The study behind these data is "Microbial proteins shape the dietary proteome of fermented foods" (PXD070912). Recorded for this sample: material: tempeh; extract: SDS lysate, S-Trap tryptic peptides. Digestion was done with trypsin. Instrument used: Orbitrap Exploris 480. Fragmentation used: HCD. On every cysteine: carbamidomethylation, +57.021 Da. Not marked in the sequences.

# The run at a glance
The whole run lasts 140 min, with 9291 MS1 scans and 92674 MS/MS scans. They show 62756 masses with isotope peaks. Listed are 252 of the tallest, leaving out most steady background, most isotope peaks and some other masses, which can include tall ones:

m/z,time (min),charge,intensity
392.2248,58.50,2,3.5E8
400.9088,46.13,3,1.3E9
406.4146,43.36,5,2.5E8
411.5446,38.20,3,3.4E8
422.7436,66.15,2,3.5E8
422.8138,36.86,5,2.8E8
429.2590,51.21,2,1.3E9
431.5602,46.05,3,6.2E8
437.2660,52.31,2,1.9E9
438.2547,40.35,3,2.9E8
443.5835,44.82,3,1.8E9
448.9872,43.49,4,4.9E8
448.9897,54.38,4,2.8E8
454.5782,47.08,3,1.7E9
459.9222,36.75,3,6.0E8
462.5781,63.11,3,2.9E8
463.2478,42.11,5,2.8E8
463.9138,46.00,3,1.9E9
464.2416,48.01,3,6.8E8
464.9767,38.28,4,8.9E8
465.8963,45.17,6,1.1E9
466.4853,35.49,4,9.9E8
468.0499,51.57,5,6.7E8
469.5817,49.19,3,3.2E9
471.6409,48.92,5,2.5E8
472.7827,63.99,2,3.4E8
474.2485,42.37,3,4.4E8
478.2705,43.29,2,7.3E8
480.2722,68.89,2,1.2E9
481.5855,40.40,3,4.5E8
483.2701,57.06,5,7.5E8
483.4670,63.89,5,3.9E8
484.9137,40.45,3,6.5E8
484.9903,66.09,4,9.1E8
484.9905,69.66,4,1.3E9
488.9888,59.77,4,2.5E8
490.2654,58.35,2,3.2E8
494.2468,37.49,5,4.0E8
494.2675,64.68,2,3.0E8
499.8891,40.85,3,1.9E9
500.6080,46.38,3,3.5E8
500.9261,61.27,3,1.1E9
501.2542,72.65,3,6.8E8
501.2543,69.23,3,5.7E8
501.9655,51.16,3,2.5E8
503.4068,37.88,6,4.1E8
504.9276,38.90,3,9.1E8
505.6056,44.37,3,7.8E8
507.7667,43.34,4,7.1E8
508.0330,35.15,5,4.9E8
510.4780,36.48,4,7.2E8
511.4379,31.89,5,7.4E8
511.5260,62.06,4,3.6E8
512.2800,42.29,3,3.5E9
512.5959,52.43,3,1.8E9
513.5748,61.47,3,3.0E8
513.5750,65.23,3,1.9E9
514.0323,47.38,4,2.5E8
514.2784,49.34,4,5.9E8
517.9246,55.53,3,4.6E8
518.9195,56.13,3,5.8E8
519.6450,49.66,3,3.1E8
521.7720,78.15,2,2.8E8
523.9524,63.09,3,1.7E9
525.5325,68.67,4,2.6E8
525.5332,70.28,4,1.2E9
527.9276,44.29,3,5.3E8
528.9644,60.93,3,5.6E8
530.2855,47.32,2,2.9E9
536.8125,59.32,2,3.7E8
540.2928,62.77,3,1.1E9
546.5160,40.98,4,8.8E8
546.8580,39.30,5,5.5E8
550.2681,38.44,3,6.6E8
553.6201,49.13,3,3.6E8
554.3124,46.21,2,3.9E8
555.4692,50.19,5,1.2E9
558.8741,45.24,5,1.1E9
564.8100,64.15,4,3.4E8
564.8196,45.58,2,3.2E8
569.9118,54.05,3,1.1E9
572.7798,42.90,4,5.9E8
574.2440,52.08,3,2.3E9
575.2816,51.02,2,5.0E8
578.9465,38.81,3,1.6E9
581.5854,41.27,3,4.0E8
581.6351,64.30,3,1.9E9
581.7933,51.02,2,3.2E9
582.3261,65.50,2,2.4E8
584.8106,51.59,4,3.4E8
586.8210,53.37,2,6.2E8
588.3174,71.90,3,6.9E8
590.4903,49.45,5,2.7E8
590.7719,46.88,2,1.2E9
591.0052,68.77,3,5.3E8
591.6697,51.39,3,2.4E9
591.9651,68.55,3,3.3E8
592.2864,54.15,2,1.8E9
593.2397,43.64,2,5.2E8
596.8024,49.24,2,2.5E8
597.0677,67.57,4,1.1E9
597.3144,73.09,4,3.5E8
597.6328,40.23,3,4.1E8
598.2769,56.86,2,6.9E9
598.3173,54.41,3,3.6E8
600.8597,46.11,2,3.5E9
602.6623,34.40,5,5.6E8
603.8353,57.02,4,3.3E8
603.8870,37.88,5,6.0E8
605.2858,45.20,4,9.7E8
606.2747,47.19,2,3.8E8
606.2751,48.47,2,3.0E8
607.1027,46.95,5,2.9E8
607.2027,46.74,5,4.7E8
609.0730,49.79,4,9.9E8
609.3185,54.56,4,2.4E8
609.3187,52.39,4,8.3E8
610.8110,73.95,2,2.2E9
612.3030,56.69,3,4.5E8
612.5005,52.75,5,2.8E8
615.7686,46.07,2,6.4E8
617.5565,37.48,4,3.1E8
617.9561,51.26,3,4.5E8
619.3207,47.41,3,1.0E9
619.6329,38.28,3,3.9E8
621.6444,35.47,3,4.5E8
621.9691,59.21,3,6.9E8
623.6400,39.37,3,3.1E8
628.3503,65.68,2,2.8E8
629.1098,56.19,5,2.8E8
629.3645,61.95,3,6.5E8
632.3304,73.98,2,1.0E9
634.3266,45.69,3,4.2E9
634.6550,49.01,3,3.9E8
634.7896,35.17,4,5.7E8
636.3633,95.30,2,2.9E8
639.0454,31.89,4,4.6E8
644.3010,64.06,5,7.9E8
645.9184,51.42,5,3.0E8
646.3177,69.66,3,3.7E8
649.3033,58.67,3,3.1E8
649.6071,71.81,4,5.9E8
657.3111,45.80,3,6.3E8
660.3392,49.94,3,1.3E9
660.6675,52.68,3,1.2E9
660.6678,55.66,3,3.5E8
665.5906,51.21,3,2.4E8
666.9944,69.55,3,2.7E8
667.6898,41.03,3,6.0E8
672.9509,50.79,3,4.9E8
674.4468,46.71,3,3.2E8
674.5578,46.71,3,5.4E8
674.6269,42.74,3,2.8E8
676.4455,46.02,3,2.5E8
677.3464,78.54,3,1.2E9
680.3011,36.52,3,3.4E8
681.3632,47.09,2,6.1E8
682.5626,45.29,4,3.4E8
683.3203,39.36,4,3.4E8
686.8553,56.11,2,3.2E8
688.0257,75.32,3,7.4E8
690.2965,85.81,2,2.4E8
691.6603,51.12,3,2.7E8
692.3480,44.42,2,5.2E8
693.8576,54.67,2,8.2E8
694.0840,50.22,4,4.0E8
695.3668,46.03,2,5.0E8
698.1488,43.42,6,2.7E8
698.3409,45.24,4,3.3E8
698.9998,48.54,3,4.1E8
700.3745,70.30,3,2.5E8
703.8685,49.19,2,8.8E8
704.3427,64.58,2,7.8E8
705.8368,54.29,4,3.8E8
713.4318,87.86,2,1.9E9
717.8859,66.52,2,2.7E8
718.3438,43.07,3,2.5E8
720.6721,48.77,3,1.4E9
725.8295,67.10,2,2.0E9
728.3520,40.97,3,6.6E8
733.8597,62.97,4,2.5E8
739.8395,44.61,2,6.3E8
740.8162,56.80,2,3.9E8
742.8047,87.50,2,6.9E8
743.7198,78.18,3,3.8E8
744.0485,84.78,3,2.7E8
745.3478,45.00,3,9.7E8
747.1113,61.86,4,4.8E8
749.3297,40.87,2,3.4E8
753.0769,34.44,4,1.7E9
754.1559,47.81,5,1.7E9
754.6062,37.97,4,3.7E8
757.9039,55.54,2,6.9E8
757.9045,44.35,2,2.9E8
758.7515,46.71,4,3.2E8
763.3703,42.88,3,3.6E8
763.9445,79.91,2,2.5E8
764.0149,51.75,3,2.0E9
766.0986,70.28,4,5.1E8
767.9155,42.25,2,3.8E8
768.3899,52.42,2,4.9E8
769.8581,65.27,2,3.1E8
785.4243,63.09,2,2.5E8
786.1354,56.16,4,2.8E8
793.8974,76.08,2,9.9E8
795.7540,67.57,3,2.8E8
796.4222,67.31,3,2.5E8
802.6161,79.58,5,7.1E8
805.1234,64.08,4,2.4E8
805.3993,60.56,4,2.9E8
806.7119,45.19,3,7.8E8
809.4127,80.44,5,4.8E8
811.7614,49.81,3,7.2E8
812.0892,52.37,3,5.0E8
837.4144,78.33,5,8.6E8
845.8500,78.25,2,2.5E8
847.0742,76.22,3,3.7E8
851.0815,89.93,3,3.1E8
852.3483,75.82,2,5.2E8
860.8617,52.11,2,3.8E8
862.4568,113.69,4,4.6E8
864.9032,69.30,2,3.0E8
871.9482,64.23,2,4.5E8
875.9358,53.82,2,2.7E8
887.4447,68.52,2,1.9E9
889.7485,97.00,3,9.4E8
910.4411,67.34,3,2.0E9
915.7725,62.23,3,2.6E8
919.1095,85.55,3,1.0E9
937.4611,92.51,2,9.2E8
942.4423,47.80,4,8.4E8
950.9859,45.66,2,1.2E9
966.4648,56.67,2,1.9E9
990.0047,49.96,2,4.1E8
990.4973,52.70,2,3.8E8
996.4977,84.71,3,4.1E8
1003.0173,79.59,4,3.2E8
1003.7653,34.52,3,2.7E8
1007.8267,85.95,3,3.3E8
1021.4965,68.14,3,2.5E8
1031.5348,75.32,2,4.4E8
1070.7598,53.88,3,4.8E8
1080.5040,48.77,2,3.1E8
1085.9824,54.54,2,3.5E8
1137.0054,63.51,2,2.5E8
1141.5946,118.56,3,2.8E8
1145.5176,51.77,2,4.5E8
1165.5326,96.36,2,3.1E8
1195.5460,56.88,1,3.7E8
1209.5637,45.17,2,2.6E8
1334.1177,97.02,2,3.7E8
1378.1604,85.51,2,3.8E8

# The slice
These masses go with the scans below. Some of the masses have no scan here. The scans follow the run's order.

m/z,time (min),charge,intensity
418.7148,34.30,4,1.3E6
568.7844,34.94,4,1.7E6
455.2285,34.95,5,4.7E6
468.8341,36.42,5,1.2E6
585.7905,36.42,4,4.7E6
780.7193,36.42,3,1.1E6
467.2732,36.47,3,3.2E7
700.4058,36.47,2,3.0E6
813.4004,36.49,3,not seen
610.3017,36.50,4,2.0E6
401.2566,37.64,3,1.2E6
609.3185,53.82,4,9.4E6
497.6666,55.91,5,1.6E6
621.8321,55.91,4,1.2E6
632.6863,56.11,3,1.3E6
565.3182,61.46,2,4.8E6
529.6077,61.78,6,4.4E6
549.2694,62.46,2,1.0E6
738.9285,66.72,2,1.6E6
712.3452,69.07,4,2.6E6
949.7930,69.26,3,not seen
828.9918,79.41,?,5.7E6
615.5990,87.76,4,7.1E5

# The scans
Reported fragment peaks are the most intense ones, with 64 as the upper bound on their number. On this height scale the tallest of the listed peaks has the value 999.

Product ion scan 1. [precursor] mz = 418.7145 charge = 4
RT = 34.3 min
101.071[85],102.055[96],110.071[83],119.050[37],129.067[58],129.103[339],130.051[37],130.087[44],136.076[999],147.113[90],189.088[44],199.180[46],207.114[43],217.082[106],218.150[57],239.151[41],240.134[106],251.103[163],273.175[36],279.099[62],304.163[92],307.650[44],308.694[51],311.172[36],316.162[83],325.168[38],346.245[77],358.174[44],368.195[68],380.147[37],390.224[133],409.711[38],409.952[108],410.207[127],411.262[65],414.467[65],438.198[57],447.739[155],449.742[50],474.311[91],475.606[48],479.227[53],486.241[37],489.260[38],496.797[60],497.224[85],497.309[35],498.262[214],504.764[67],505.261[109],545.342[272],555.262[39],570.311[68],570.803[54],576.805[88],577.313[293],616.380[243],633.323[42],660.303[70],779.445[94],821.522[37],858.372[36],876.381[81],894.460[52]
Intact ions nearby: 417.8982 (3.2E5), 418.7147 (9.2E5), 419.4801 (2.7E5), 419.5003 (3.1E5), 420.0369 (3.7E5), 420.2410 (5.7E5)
Possible sequences:
#1 QKAGEYTDYAAQKAK, 0.99
Identified fragments: 101.07 is a1, 102.06 is immonium E, 129.07 is internal AG, 129.10 is y1-18, 130.09 is y1-17, 136.08 is immonium Y, 147.11 is y1, 189.09 is internal TD-28, 217.08 is internal TD, 218.15 is y2, 239.15 is b2-18, 240.13 is b2-17, 251.10 is internal DY-28, 273.18 is y5^2, 279.10 is internal DY, 308.69 is y6^2, 311.17 is b3-17, 346.25 is y3, 368.20 is b4-17, 380.15 is internal YTD, 390.22 is y7^2, 438.20 is b8-18^2, 447.74 is y8^2, 474.31 is y4, 489.26 is y9-18^2, 498.26 is y9^2, 545.34 is y5, 616.38 is y6, 660.30 is b6-17, 779.45 is y7, 876.38 is b8-17, 894.46 is y8

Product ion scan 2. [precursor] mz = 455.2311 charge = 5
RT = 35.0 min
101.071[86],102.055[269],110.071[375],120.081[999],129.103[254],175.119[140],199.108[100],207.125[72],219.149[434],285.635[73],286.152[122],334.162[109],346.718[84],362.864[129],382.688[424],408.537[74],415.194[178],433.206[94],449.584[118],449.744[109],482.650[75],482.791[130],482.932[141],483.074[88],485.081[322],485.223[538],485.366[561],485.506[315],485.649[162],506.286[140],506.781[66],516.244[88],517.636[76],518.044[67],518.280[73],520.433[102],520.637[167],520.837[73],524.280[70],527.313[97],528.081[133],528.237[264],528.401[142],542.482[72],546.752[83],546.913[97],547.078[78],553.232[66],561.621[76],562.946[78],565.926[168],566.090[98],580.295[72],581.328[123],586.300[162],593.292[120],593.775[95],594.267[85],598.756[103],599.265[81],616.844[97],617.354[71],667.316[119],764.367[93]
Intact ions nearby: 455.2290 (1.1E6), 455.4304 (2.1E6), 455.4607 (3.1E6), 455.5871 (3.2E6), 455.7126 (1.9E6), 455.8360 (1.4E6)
Possible sequences:
#1 REETGEEKQSSLEEISKHR, 0.90
Identified fragments: 101.07 is immonium Q, 102.06 is immonium E, 110.07 is immonium H, 175.12 is y1, 286.15 is b2, 415.19 is b3, 449.74 is y7^2, 506.29 is y8^2, 516.24 is b4, 524.28 is y13^3, 527.31 is y4, 586.30 is y15^3

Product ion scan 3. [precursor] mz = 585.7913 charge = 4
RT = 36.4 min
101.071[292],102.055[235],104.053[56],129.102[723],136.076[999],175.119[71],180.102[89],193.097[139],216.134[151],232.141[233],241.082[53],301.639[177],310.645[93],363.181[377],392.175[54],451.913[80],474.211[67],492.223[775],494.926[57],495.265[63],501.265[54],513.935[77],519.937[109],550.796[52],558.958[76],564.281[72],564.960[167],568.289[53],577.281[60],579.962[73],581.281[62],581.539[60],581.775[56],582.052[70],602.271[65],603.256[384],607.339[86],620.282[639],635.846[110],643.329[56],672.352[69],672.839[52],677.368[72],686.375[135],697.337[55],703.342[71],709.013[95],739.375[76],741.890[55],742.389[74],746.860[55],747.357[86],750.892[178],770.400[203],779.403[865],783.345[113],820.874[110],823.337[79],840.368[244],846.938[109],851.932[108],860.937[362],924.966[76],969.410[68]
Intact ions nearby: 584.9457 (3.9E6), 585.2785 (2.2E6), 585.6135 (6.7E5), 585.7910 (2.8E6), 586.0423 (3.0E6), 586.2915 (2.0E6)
Possible sequences:
#1 SKGGQTRKEQLGTEGYQEMGR, 0.99
Identified fragments: 101.07 is immonium Q, 102.06 is immonium E, 104.05 is immonium M, 136.08 is immonium Y, 175.12 is y1, 216.13 is b2, 232.14 is y2, 301.64 is y5-18^2, 310.65 is y5^2, 363.18 is y3, 392.18 is y6^2, 474.21 is y4-18, 492.22 is y4, 519.94 is b15^3, 550.80 is b10^2, 581.54 is precursor-17^4, 602.27 is y5-18, 603.26 is y5-17, 607.34 is b11^2, 620.28 is y5, 635.85 is b12^2, 677.37 is b13-18^2, 686.38 is b13^2, 709.01 is y19^3, 741.89 is b14-18^2, 742.39 is b14-18^2+i, 750.89 is b14^2, 770.40 is b15-18^2, 779.40 is b15^2, 783.35 is y6, 823.34 is y7-17, 840.37 is y7, 851.93 is b16-18^2, 860.94 is b16^2, 924.97 is b17^2, 969.41 is y8

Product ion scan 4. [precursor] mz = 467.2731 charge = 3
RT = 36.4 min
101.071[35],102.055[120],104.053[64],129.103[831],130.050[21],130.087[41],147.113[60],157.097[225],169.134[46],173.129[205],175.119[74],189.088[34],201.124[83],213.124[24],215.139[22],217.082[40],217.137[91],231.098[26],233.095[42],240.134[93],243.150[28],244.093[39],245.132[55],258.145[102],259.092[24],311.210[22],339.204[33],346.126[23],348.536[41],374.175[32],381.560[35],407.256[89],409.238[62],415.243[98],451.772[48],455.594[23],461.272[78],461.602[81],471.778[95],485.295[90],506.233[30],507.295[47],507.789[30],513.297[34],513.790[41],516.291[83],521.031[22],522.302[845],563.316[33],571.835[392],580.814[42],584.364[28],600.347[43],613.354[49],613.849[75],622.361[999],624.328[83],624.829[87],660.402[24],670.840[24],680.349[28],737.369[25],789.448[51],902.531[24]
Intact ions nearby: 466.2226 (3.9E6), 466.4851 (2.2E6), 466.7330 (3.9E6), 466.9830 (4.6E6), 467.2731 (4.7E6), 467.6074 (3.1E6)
Possible sequences:
#1 GVTVTETKVPGRR, 0.99
Identified fragments: 102.06 is immonium E, 129.10 is a2, 157.10 is b2, 173.13 is internal VT-28, 175.12 is y1, 201.12 is internal VT, 231.10 is internal TE, 240.13 is b3-18, 243.15 is y4^2, 258.15 is b3, 339.20 is b4-18, 381.56 is y10^3, 407.26 is y7^2, 415.24 is y11^3, 461.27 is precursor-18^3, 461.60 is precursor-17^3, 471.78 is y8^2, 485.30 is y4, 513.30 is y9-18^2, 513.79 is y9-17^2, 522.30 is y9^2, 571.84 is y10^2, 584.36 is y5, 613.35 is b12^2, 613.85 is y11-17^2, 622.36 is y11^2
Another precursor seems to contribute: IMENQSEELEEKQKK [z=4] - 147.11 is y1, 245.13 is b2, 374.18 is b3, 660.40 is y5, 789.45 is y6, 902.53 is y7

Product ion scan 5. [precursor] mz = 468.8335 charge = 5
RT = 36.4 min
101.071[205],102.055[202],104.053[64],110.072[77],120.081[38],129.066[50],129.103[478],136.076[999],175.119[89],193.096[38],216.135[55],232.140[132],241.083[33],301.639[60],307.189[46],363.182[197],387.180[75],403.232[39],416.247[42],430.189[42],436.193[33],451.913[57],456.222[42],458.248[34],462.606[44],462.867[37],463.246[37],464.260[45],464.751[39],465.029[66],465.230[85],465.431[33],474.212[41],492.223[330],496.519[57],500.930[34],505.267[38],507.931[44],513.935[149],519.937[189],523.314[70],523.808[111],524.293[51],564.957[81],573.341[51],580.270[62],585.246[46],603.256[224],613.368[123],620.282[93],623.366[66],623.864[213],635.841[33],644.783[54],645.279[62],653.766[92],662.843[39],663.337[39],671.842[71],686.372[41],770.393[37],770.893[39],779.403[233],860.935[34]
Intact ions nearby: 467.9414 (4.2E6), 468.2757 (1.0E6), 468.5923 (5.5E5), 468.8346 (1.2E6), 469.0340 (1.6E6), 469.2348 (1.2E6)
The same neutral mass as scan 3, at another charge and at about the same time. The peaks in common include scan 3's b15^2, b15^3, b16^2, y1, y2, y3, y4 and y5.
Possible sequences:
#1 SKGGQTRKEQLGTEGYQEMGR, 0.99
Identified fragments: 101.07 is immonium Q, 102.06 is immonium E, 104.05 is immonium M, 136.08 is immonium Y, 175.12 is y1, 216.14 is b2, 232.14 is y2, 301.64 is y5-18^2, 363.18 is y3, 465.23 is precursor-18^5, 465.43 is precursor-17^5, 474.21 is y4-18, 492.22 is y4, 500.93 is b14^3, 519.94 is b15^3, 603.26 is y5-17, 620.28 is y5, 635.84 is b12^2, 686.37 is b13^2, 770.39 is b15-18^2, 770.89 is b15-17^2, 779.40 is b15^2, 860.94 is b16^2

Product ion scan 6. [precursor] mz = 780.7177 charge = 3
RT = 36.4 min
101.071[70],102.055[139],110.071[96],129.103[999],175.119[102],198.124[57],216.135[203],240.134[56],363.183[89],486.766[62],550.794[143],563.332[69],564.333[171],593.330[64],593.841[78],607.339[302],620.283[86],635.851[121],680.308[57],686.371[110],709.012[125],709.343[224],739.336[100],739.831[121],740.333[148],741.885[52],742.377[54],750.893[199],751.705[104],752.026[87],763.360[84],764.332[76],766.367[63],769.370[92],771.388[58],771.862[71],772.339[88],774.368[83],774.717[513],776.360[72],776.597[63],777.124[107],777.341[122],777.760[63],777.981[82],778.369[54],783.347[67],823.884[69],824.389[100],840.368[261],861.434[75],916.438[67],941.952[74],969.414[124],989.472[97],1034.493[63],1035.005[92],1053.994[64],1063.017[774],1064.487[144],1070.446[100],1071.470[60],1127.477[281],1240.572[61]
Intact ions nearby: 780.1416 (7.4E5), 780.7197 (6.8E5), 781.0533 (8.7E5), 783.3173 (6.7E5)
Same neutral mass as scan 5, at another charge and at about the same time. The peaks in common include that scan's b2, b12^2, b13^2, y1, y3 and y5.
Possible sequences:
#1 SKGGQTRKEQLGTEGYQEMGR, 0.99
Identified fragments: 101.07 is immonium Q, 102.06 is immonium E, 175.12 is y1, 198.12 is b2-18, 216.14 is b2, 363.18 is y3, 486.77 is b9^2, 550.79 is b10^2, 607.34 is b11^2, 620.28 is y5, 635.85 is b12^2, 686.37 is b13^2, 709.01 is y19^3, 709.34 is y19^3+i, 740.33 is y13-18^2, 741.89 is b14-18^2, 742.38 is b14-17^2, 750.89 is b14^2, 751.71 is y20^3, 774.72 is precursor-18^3, 783.35 is y6, 840.37 is y7, 916.44 is b17-17^2, 941.95 is y16^2, 969.41 is y8, 989.47 is b18^2, 1034.49 is y18^2, 1053.99 is y19-18^2, 1063.02 is y19^2, 1070.45 is y9, 1127.48 is y10, 1240.57 is y11

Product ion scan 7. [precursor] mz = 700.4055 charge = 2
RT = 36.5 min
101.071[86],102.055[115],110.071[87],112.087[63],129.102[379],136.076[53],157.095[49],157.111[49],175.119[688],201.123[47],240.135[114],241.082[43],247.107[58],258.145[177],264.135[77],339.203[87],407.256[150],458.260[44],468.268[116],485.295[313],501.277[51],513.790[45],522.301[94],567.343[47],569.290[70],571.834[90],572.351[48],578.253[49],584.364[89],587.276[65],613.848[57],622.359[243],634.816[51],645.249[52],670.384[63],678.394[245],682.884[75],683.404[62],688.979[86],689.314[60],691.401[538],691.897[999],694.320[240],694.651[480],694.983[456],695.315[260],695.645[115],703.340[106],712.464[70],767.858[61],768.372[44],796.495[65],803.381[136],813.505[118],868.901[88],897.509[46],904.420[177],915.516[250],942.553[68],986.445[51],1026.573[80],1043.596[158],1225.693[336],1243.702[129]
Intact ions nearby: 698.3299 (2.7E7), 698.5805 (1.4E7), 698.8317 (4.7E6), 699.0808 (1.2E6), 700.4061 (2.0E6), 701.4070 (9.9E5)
The same neutral mass as scan 4, at another charge and at about the same time. Shared peaks include that scan's b3, y1, y4, y5, y7^2, y9^2, y10^2 and y11^2.
Possible sequences:
#1 GVTVTETKVPGRR, 0.99
Identified fragments: 102.06 is immonium E, 112.09 is immonium R-17, 129.10 is a2, 157.10 is b2, 175.12 is y1, 201.12 is internal VT, 240.14 is b3-18, 258.15 is b3, 339.20 is b4-18, 407.26 is y7^2, 458.26 is b5, 468.27 is y4-17, 485.30 is y4, 513.79 is y9-17^2, 522.30 is y9^2, 567.34 is y5-17, 569.29 is b6-18, 571.83 is y10^2, 584.36 is y5, 613.85 is y11-17^2, 622.36 is y11^2, 691.40 is precursor-18^2, 691.90 is precursor-17^2, 712.46 is y6, 813.51 is y7, 897.51 is b9-18, 915.52 is b9, 942.55 is y8, 1026.57 is y9-17, 1043.60 is y9, 1225.69 is b12, 1243.70 is y11

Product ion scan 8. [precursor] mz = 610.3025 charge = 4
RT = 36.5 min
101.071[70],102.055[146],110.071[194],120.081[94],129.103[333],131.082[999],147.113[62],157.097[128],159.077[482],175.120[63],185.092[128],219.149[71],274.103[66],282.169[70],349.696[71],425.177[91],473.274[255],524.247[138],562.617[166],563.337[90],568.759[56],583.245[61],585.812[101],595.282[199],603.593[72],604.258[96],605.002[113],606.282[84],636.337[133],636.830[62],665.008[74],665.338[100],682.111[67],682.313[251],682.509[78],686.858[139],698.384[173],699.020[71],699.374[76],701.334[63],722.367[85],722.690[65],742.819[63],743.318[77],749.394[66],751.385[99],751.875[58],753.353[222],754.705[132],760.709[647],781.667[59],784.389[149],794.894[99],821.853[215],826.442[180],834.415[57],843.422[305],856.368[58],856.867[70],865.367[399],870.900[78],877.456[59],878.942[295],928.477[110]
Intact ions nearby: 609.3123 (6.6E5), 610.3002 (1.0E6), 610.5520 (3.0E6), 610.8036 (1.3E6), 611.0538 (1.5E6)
Possible sequences:
#1 SADATHVAPSETTSEKGAPQPTQK, 0.99
Identified fragments: 101.07 is immonium Q, 102.06 is immonium E, 110.07 is immonium H, 129.10 is y1-18, 131.08 is a2, 147.11 is y1, 157.10 is internal PS-28, 159.08 is b2, 185.09 is internal PS, 274.10 is b3, 349.70 is y6^2, 425.18 is internal DATH, 473.27 is y4, 562.62 is y16^3, 583.25 is b6, 585.81 is y11^2, 636.34 is y12^2, 665.01 is y19^3, 665.34 is y19^3+i, 682.31 is b7, 686.86 is y13^2, 698.38 is y6, 722.37 is y21^3, 751.39 is y14^2, 753.35 is b8, 760.71 is y22^3, 784.39 is y23^3, 794.89 is y15^2, 826.44 is y8, 834.42 is y16-18^2, 843.42 is y16^2, 870.90 is b18^2, 878.94 is y17^2, 928.48 is y18^2

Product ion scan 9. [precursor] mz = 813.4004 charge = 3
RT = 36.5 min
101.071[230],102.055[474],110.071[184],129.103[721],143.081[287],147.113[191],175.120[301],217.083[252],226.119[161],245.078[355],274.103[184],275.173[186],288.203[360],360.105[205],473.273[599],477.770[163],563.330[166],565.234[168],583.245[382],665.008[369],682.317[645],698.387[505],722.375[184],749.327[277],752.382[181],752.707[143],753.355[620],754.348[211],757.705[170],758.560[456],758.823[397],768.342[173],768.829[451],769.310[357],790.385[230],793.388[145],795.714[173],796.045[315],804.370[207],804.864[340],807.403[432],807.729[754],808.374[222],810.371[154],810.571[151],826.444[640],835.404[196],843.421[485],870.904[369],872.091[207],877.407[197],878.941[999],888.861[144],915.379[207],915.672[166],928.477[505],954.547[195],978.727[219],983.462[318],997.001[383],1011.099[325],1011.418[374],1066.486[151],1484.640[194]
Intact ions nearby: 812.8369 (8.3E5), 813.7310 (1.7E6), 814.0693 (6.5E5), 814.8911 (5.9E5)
The same neutral mass as scan 8, in a different charge state and at about the same time. The peaks in common include scan 8's b18^2, y1, y4, y6, y8, y16^2, y17^2 and y18^2.
Possible sequences:
#1 SADATHVAPSETTSEKGAPQPTQK, 0.99
Identified fragments: 101.07 is immonium Q, 102.06 is immonium E, 110.07 is immonium H, 129.10 is y1-18, 147.11 is y1, 217.08 is internal SE, 226.12 is internal PQ, 274.10 is b3, 275.17 is y2, 473.27 is y4, 477.77 is y9^2, 565.23 is b6-18, 583.25 is b6, 682.32 is b7, 698.39 is y6, 752.38 is y7-17, 753.36 is b8, 807.40 is precursor-18^3, 807.73 is precursor-17^3, 826.44 is y8, 843.42 is y16^2, 870.90 is b18^2, 878.94 is y17^2, 928.48 is y18^2, 954.55 is y9, 983.46 is b20^2, 997.00 is y19^2, 1066.49 is b11, 1484.64 is b15

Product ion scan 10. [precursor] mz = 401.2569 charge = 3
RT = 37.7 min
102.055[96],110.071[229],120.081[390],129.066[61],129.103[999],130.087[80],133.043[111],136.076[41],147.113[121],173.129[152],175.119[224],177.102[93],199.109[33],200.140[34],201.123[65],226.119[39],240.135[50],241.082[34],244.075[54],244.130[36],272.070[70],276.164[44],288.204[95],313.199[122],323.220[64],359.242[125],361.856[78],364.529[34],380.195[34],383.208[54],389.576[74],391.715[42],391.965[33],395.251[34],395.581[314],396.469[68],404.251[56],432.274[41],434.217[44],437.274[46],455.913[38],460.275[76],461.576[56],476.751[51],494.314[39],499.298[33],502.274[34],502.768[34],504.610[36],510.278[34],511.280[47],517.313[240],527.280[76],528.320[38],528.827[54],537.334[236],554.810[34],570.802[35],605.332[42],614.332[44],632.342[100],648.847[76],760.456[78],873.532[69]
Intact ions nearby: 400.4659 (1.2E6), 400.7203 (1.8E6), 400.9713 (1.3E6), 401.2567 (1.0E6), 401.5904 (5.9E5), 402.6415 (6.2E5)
Possible sequences:
#1 KSIIDKIKEK, 0.99
Identified fragments: 102.06 is immonium E, 129.10 is y1-18, 130.09 is y1-17, 147.11 is y1, 199.11 is b2-17, 323.22 is y5^2, 395.25 is precursor-18^3, 395.58 is precursor-17^3, 404.25 is y3, 437.27 is y7^2, 528.32 is b9^2, 528.83 is y9-17^2, 537.33 is y9^2, 760.46 is y6, 873.53 is y7

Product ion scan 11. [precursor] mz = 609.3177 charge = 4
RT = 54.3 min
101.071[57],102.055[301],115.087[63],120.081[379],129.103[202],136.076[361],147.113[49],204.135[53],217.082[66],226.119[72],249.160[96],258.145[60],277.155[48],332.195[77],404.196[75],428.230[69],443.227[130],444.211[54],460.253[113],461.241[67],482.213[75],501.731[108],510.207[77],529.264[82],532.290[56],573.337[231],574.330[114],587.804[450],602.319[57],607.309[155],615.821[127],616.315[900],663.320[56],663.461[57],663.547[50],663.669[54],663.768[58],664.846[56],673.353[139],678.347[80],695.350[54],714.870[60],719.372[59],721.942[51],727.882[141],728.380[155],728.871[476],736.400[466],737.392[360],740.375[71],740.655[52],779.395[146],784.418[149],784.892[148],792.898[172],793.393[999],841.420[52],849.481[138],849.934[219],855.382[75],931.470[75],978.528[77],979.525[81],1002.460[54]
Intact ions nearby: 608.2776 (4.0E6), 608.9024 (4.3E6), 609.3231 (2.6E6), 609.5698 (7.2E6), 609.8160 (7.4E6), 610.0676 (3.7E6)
Possible sequences:
#1 NALRRPSYTNGPQEIYIQQGK as its M+1 isotope, 0.90
Identified fragments: 101.07 is immonium Q, 102.06 is immonium E, 129.10 is y1-18, 136.08 is immonium Y, 147.11 is y1, 204.14 is y2, 332.20 is y3, 460.25 is y4, 573.34 is y5, 602.32 is y10^2, 607.31 is b11-17^2, 615.82 is b11^2, 719.37 is y6-17, 728.38 is b13^2, 736.40 is y6, 792.90 is b14^2, 793.39 is b14^2+i, 849.48 is y7, 978.53 is y8, 979.53 is y8+i

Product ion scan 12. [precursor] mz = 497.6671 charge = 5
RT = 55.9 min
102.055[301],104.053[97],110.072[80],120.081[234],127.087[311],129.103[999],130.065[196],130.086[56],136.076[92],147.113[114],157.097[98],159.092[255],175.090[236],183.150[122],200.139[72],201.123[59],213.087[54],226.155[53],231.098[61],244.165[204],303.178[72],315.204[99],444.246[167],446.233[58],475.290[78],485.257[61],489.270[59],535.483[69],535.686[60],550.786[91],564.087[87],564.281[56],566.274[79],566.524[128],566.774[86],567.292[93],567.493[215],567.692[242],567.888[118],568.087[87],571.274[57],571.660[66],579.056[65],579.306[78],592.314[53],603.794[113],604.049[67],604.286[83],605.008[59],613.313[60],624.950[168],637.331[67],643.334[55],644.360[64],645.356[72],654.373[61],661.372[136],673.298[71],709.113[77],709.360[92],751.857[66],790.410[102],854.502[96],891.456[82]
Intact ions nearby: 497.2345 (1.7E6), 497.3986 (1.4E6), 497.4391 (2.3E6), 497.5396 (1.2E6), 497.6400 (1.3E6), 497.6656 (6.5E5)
Possible sequences:
#1 TGHTEFVDKTSEAVKPISLEAPK, 0.90
Identified fragments: 102.06 is immonium E, 110.07 is immonium H, 120.08 is immonium F, 129.10 is y1-18, 130.09 is y1-17, 147.11 is y1, 226.16 is y2-18, 244.17 is y2, 315.20 is y3, 444.25 is y4, 571.66 is y16^3, 643.33 is b18^3, 644.36 is y6, 673.30 is b6, 751.86 is b14^2, 854.50 is y8
Another precursor seems to contribute: AMETGKDGKEAAESWTEWAKEK [z=5] - 475.29 is y4, 661.37 is y5, 790.41 is y6, 891.46 is y7

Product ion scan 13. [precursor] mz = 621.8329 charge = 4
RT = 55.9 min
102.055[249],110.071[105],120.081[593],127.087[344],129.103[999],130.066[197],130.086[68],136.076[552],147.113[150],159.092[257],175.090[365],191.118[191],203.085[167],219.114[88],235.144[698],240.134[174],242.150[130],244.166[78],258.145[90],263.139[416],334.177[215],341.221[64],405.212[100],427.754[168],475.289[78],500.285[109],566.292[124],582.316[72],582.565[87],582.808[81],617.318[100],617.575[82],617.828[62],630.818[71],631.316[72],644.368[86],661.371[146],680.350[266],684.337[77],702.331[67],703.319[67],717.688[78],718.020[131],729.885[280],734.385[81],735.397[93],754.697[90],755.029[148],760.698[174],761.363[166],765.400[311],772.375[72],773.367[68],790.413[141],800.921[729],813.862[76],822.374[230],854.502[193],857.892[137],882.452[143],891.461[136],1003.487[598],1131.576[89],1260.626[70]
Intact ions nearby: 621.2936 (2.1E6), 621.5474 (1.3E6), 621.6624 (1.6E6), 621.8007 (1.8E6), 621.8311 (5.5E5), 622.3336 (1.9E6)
Same neutral mass as scan 12, at another charge and at about the same time. Shared peaks include scan 12's y1, y2, y6 and y8.
Possible sequences:
#1 TGHTEFVDKTSEAVKPISLEAPK, 0.90
Identified fragments: 102.06 is immonium E, 110.07 is immonium H, 120.08 is immonium F, 129.10 is y1-18, 130.09 is y1-17, 147.11 is y1, 244.17 is y2, 427.75 is y8^2, 582.32 is y21^4, 582.57 is y21^4+i, 617.58 is precursor-17^4, 617.83 is precursor-17^4+i, 644.37 is y6, 702.33 is b13^2, 772.38 is b7, 854.50 is y8
Another precursor seems to contribute: AMETGKDGKEAAESWTEWAKEK [z=4] - 203.09 is b2, 475.29 is y4, 661.37 is y5, 790.41 is y6, 891.46 is y7

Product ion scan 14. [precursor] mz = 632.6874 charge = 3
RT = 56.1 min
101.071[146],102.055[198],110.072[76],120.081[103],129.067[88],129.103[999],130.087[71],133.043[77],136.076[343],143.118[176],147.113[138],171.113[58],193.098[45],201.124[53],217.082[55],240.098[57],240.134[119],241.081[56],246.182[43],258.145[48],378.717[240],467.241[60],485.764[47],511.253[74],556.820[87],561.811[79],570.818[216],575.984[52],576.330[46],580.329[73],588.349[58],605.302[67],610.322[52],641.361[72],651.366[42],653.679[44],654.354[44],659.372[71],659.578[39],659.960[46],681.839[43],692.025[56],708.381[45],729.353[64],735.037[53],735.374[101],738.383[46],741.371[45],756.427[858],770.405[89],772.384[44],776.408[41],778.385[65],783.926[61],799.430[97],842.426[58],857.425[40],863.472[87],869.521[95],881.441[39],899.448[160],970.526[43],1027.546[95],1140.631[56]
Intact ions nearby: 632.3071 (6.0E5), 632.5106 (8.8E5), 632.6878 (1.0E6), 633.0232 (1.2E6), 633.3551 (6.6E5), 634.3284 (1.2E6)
Possible sequences:
#1 GLKDNIEEKLPAGEGVVK, 0.99
Identified fragments: 101.07 is internal AG-28, 102.06 is immonium E, 129.07 is internal AG, 129.10 is y1-18, 130.09 is y1-17, 143.12 is a2, 147.11 is y1, 171.11 is b2, 240.13 is internal EK-18, 246.18 is y2, 258.15 is internal EK, 378.72 is y8^2, 511.25 is b5-17, 561.81 is b10-18^2, 570.82 is b10^2, 575.98 is y16^3, 641.36 is b6, 659.37 is y7, 756.43 is y8, 770.41 is b7, 776.41 is b15^2, 799.43 is y15^2, 863.47 is y16^2, 881.44 is b8-18, 899.45 is b8, 1027.55 is b9, 1140.63 is b10

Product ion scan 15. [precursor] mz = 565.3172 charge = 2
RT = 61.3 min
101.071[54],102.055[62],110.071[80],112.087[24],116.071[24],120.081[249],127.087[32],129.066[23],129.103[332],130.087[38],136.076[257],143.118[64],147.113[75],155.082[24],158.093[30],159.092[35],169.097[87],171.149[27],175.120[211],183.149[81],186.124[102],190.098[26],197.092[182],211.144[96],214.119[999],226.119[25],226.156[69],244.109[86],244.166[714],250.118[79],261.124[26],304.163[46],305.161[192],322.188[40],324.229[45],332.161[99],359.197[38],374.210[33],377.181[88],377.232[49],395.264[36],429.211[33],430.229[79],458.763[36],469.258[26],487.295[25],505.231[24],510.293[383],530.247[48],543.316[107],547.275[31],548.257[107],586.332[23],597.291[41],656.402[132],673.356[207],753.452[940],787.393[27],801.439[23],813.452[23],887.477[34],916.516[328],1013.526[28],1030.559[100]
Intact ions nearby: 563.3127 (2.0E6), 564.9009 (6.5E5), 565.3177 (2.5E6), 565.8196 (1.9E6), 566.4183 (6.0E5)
Possible sequences:
#1 VNYPIIADPK, 0.99
Identified fragments: 129.10 is y1-18, 130.09 is y1-17, 136.08 is immonium Y, 147.11 is y1, 183.15 is internal PI-28, 186.12 is a2, 197.09 is b2-17, 211.14 is internal PI, 214.12 is b2, 226.16 is y2-18, 244.17 is y2, 261.12 is internal YP, 324.23 is internal PII, 359.20 is y3, 374.21 is internal YPI, 377.18 is b3, 377.23 is y7^2, 395.26 is internal PIIA, 430.23 is y4, 458.76 is y8^2, 487.30 is internal YPII, 510.29 is internal PIIAD, 543.32 is y5, 656.40 is y6, 753.45 is y7, 916.52 is y8, 1013.53 is y9-17, 1030.56 is y9

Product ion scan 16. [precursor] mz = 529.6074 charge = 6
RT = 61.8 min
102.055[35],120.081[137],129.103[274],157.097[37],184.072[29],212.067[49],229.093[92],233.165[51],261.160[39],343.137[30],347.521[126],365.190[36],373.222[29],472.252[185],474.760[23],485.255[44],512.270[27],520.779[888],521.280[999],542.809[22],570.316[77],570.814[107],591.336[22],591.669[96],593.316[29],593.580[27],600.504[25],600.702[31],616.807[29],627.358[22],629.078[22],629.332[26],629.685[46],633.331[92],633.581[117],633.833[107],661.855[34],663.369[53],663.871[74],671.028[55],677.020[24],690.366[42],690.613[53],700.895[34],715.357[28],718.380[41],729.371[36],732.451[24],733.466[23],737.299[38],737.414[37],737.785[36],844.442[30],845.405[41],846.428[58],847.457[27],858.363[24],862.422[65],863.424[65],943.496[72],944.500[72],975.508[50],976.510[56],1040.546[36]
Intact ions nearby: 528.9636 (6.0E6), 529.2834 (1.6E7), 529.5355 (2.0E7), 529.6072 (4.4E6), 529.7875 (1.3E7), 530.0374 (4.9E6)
Possible sequences:
#1 KAFELEKEVDPSYHVLMIWQVHQMSK, 0.60
#2 another sequence or form, 0.40
Identified fragments: 102.06 is immonium E, 120.08 is immonium F, 129.10 is y1-18, 365.19 is y3, 629.33 is b16^3, 718.38 is b6, 729.37 is y6, 943.50 is b16^2, 975.51 is b8, 976.51 is b8+i

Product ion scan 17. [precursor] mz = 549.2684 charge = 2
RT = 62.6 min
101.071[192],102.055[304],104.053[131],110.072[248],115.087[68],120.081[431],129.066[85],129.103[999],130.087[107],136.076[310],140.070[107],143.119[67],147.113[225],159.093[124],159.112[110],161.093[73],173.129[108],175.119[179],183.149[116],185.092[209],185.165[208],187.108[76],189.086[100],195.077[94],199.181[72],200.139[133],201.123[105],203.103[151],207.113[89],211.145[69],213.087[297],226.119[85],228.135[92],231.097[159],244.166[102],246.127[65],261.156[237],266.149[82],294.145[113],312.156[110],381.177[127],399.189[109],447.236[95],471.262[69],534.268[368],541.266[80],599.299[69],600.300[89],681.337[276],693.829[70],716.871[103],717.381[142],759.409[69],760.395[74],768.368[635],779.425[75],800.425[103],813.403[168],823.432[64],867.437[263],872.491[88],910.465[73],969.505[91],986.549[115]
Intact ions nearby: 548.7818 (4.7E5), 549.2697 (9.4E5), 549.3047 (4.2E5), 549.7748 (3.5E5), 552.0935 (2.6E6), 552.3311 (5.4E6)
Possible sequences:
#1 ETVSFSWNK, 0.99
Identified fragments: 102.06 is a1, 120.08 is immonium F, 129.10 is y1-18, 130.09 is y1-17, 147.11 is y1, 159.09 is immonium W, 203.10 is a2, 213.09 is b2-18, 231.10 is b2, 261.16 is y2, 312.16 is b3-18, 399.19 is b4-18, 447.24 is y3, 534.27 is y4, 681.34 is y5, 768.37 is y6, 867.44 is y7

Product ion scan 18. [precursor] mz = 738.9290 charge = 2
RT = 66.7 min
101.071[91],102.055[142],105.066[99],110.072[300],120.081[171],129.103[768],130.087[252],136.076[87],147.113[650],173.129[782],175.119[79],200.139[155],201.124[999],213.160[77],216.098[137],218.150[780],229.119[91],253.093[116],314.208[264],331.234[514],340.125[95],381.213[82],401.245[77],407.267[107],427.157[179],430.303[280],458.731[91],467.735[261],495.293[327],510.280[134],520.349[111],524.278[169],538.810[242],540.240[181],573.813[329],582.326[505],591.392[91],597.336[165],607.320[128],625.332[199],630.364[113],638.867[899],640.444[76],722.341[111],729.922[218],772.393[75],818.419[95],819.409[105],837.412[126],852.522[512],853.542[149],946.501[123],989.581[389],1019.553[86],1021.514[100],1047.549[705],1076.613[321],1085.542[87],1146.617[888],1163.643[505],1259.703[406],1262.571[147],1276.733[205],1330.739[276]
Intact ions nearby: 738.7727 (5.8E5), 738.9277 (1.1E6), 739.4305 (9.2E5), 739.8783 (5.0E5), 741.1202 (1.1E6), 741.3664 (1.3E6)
Possible sequences:
#1 SILSSHDPPIVLAK, 0.98
Identified fragments: 110.07 is immonium H, 129.10 is y1-18, 130.09 is y1-17, 147.11 is y1, 173.13 is a2, 200.14 is y2-18, 201.12 is b2, 213.16 is internal IV, 218.15 is y2, 253.09 is internal HD, 314.21 is b3, 331.23 is y3, 340.13 is internal SHD, 401.25 is b4, 407.27 is internal PPIV, 427.16 is internal SSHD, 430.30 is y4, 458.73 is b9-18^2, 467.74 is b9^2, 495.29 is y9^2, 520.35 is internal PPIVL, 524.28 is b10^2, 538.81 is y10^2, 573.81 is b11^2, 582.33 is y11^2, 597.34 is a6, 607.32 is b6-18, 625.33 is b6, 638.87 is y12^2, 640.44 is y6, 729.92 is precursor-18^2, 837.41 is b8, 852.52 is y8, 989.58 is y9, 1019.55 is a10, 1047.55 is b10, 1076.61 is y10, 1146.62 is b11, 1163.64 is y11, 1259.70 is b12, 1276.73 is y12, 1330.74 is b13

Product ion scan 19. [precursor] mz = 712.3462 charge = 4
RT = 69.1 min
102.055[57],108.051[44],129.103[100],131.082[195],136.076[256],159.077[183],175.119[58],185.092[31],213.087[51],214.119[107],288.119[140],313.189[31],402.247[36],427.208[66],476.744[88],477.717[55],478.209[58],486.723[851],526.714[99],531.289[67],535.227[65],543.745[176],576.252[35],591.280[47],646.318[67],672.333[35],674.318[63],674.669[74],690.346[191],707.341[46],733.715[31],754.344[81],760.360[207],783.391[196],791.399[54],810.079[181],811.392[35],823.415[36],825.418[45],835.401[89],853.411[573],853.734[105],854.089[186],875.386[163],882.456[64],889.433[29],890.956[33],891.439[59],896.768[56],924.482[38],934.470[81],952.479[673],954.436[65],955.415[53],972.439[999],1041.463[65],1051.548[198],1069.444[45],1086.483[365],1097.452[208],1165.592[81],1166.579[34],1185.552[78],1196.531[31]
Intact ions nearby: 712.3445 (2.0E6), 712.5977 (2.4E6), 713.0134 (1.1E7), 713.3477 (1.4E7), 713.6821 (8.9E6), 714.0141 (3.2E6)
Possible sequences:
#1 SAEMGGDYAAIKEGNNDLKVPGWNGPR, 0.90
Identified fragments: 102.06 is immonium E, 131.08 is a2, 136.08 is immonium Y, 159.08 is b2, 175.12 is y1, 288.12 is b3, 733.72 is y20^3, 783.39 is y7, 810.08 is y23^3, 882.46 is y8, 890.96 is y16^2, 896.77 is y25^3
Another precursor seems to contribute: VPAGTTYYVVNPDNDENLR [z=3] - 402.25 is y3, 531.29 is y4, 646.32 is y5, 690.35 is b7, 760.36 is y6, 853.41 is b8, 875.39 is y7, 952.48 is b9, 972.44 is y8, 1051.55 is b10, 1086.48 is y9, 1165.59 is b11, 1185.55 is y10

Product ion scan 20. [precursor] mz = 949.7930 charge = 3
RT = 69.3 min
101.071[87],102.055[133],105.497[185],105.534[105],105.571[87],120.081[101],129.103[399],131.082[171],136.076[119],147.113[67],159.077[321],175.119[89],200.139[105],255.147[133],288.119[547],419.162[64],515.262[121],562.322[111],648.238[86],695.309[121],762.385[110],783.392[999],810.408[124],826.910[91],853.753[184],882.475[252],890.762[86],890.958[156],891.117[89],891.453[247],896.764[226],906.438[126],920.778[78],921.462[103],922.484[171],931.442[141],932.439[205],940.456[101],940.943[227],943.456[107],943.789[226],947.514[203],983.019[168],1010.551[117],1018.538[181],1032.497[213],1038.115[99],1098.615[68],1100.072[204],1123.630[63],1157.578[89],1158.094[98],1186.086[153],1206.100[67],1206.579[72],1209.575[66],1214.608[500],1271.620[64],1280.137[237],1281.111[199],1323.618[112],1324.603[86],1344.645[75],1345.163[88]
Possible sequences:
#1 SAEMGGDYAAIKEGNNDLKVPGWNGPR as its M+1 isotope, 0.99
Identified fragments: 102.06 is immonium E, 131.08 is a2, 136.08 is immonium Y, 159.08 is b2, 175.12 is y1, 255.15 is y2-17, 288.12 is b3, 419.16 is b4, 562.32 is y10^2, 648.24 is b7, 762.39 is y14^2, 783.39 is y7, 826.91 is y15^2, 853.75 is y24^3, 890.96 is y16^2, 891.45 is y16^2+i, 896.76 is y25^3, 943.46 is precursor-18^3, 943.79 is precursor-17^3, 947.51 is y17^2, 983.02 is y18^2, 1010.55 is y9, 1018.54 is y19^2, 1032.50 is b20^2, 1100.07 is y20^2, 1123.63 is y10, 1157.58 is y21^2, 1186.09 is y22^2, 1206.10 is y23-17^2, 1214.61 is y23^2, 1271.62 is y24-17^2, 1280.14 is y24^2, 1344.65 is y25^2

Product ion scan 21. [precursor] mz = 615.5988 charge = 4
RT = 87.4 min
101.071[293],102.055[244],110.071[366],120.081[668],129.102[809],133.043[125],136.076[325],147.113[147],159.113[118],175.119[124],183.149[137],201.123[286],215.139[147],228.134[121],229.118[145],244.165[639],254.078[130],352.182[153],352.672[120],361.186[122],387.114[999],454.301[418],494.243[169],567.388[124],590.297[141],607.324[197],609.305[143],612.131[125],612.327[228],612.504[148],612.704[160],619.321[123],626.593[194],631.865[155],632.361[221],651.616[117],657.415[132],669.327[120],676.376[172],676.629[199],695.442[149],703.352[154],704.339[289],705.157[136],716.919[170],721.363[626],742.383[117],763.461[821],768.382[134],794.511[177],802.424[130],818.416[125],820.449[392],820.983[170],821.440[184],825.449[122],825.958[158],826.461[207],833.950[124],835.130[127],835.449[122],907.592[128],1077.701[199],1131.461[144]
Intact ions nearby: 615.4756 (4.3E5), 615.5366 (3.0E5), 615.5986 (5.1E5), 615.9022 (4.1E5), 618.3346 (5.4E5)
Possible sequences:
#1 QVHELNVNPDVHGILVQLPLPK, 0.99
Identified fragments: 101.07 is a1, 102.06 is immonium E, 110.07 is immonium H, 129.10 is y1-18, 147.11 is y1, 228.13 is b2, 244.17 is y2, 352.18 is b6-18^2, 352.67 is b6-17^2, 361.19 is b6^2, 454.30 is y4, 494.24 is b4, 567.39 is y5, 590.30 is b5-17, 607.32 is b5, 619.32 is internal PDVHGI, 657.42 is y12^2, 695.44 is y6, 703.35 is b6-18, 704.34 is b6-17, 721.36 is b6, 763.46 is y14^2, 768.38 is b14-17^2, 794.51 is y7, 802.42 is b7-18, 907.59 is y8, 1077.70 is y10

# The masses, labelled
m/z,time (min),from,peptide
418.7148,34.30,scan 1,QKAGEYTDYAAQKAK
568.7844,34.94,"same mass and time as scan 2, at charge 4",REETGEEKQSSLEEISKHR
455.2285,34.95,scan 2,REETGEEKQSSLEEISKHR
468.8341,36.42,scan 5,SKGGQTRKEQLGTEGYQEMGR
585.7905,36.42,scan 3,SKGGQTRKEQLGTEGYQEMGR
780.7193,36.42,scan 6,SKGGQTRKEQLGTEGYQEMGR
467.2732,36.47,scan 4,GVTVTETKVPGRR
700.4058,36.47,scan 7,GVTVTETKVPGRR
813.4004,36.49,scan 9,SADATHVAPSETTSEKGAPQPTQK
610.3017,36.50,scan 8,SADATHVAPSETTSEKGAPQPTQK
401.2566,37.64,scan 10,KSIIDKIKEK
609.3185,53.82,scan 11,NALRRPSYTNGPQEIYIQQGK as its M+1 isotope
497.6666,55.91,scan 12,TGHTEFVDKTSEAVKPISLEAPK
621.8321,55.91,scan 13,TGHTEFVDKTSEAVKPISLEAPK
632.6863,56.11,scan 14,GLKDNIEEKLPAGEGVVK
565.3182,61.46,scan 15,VNYPIIADPK
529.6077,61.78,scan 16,KAFELEKEVDPSYHVLMIWQVHQMSK (uncertain)
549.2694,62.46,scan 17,ETVSFSWNK
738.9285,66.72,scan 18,SILSSHDPPIVLAK
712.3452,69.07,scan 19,SAEMGGDYAAIKEGNNDLKVPGWNGPR
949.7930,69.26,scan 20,SAEMGGDYAAIKEGNNDLKVPGWNGPR as its M+1 isotope
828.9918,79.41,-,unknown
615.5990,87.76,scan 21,QVHELNVNPDVHGILVQLPLPK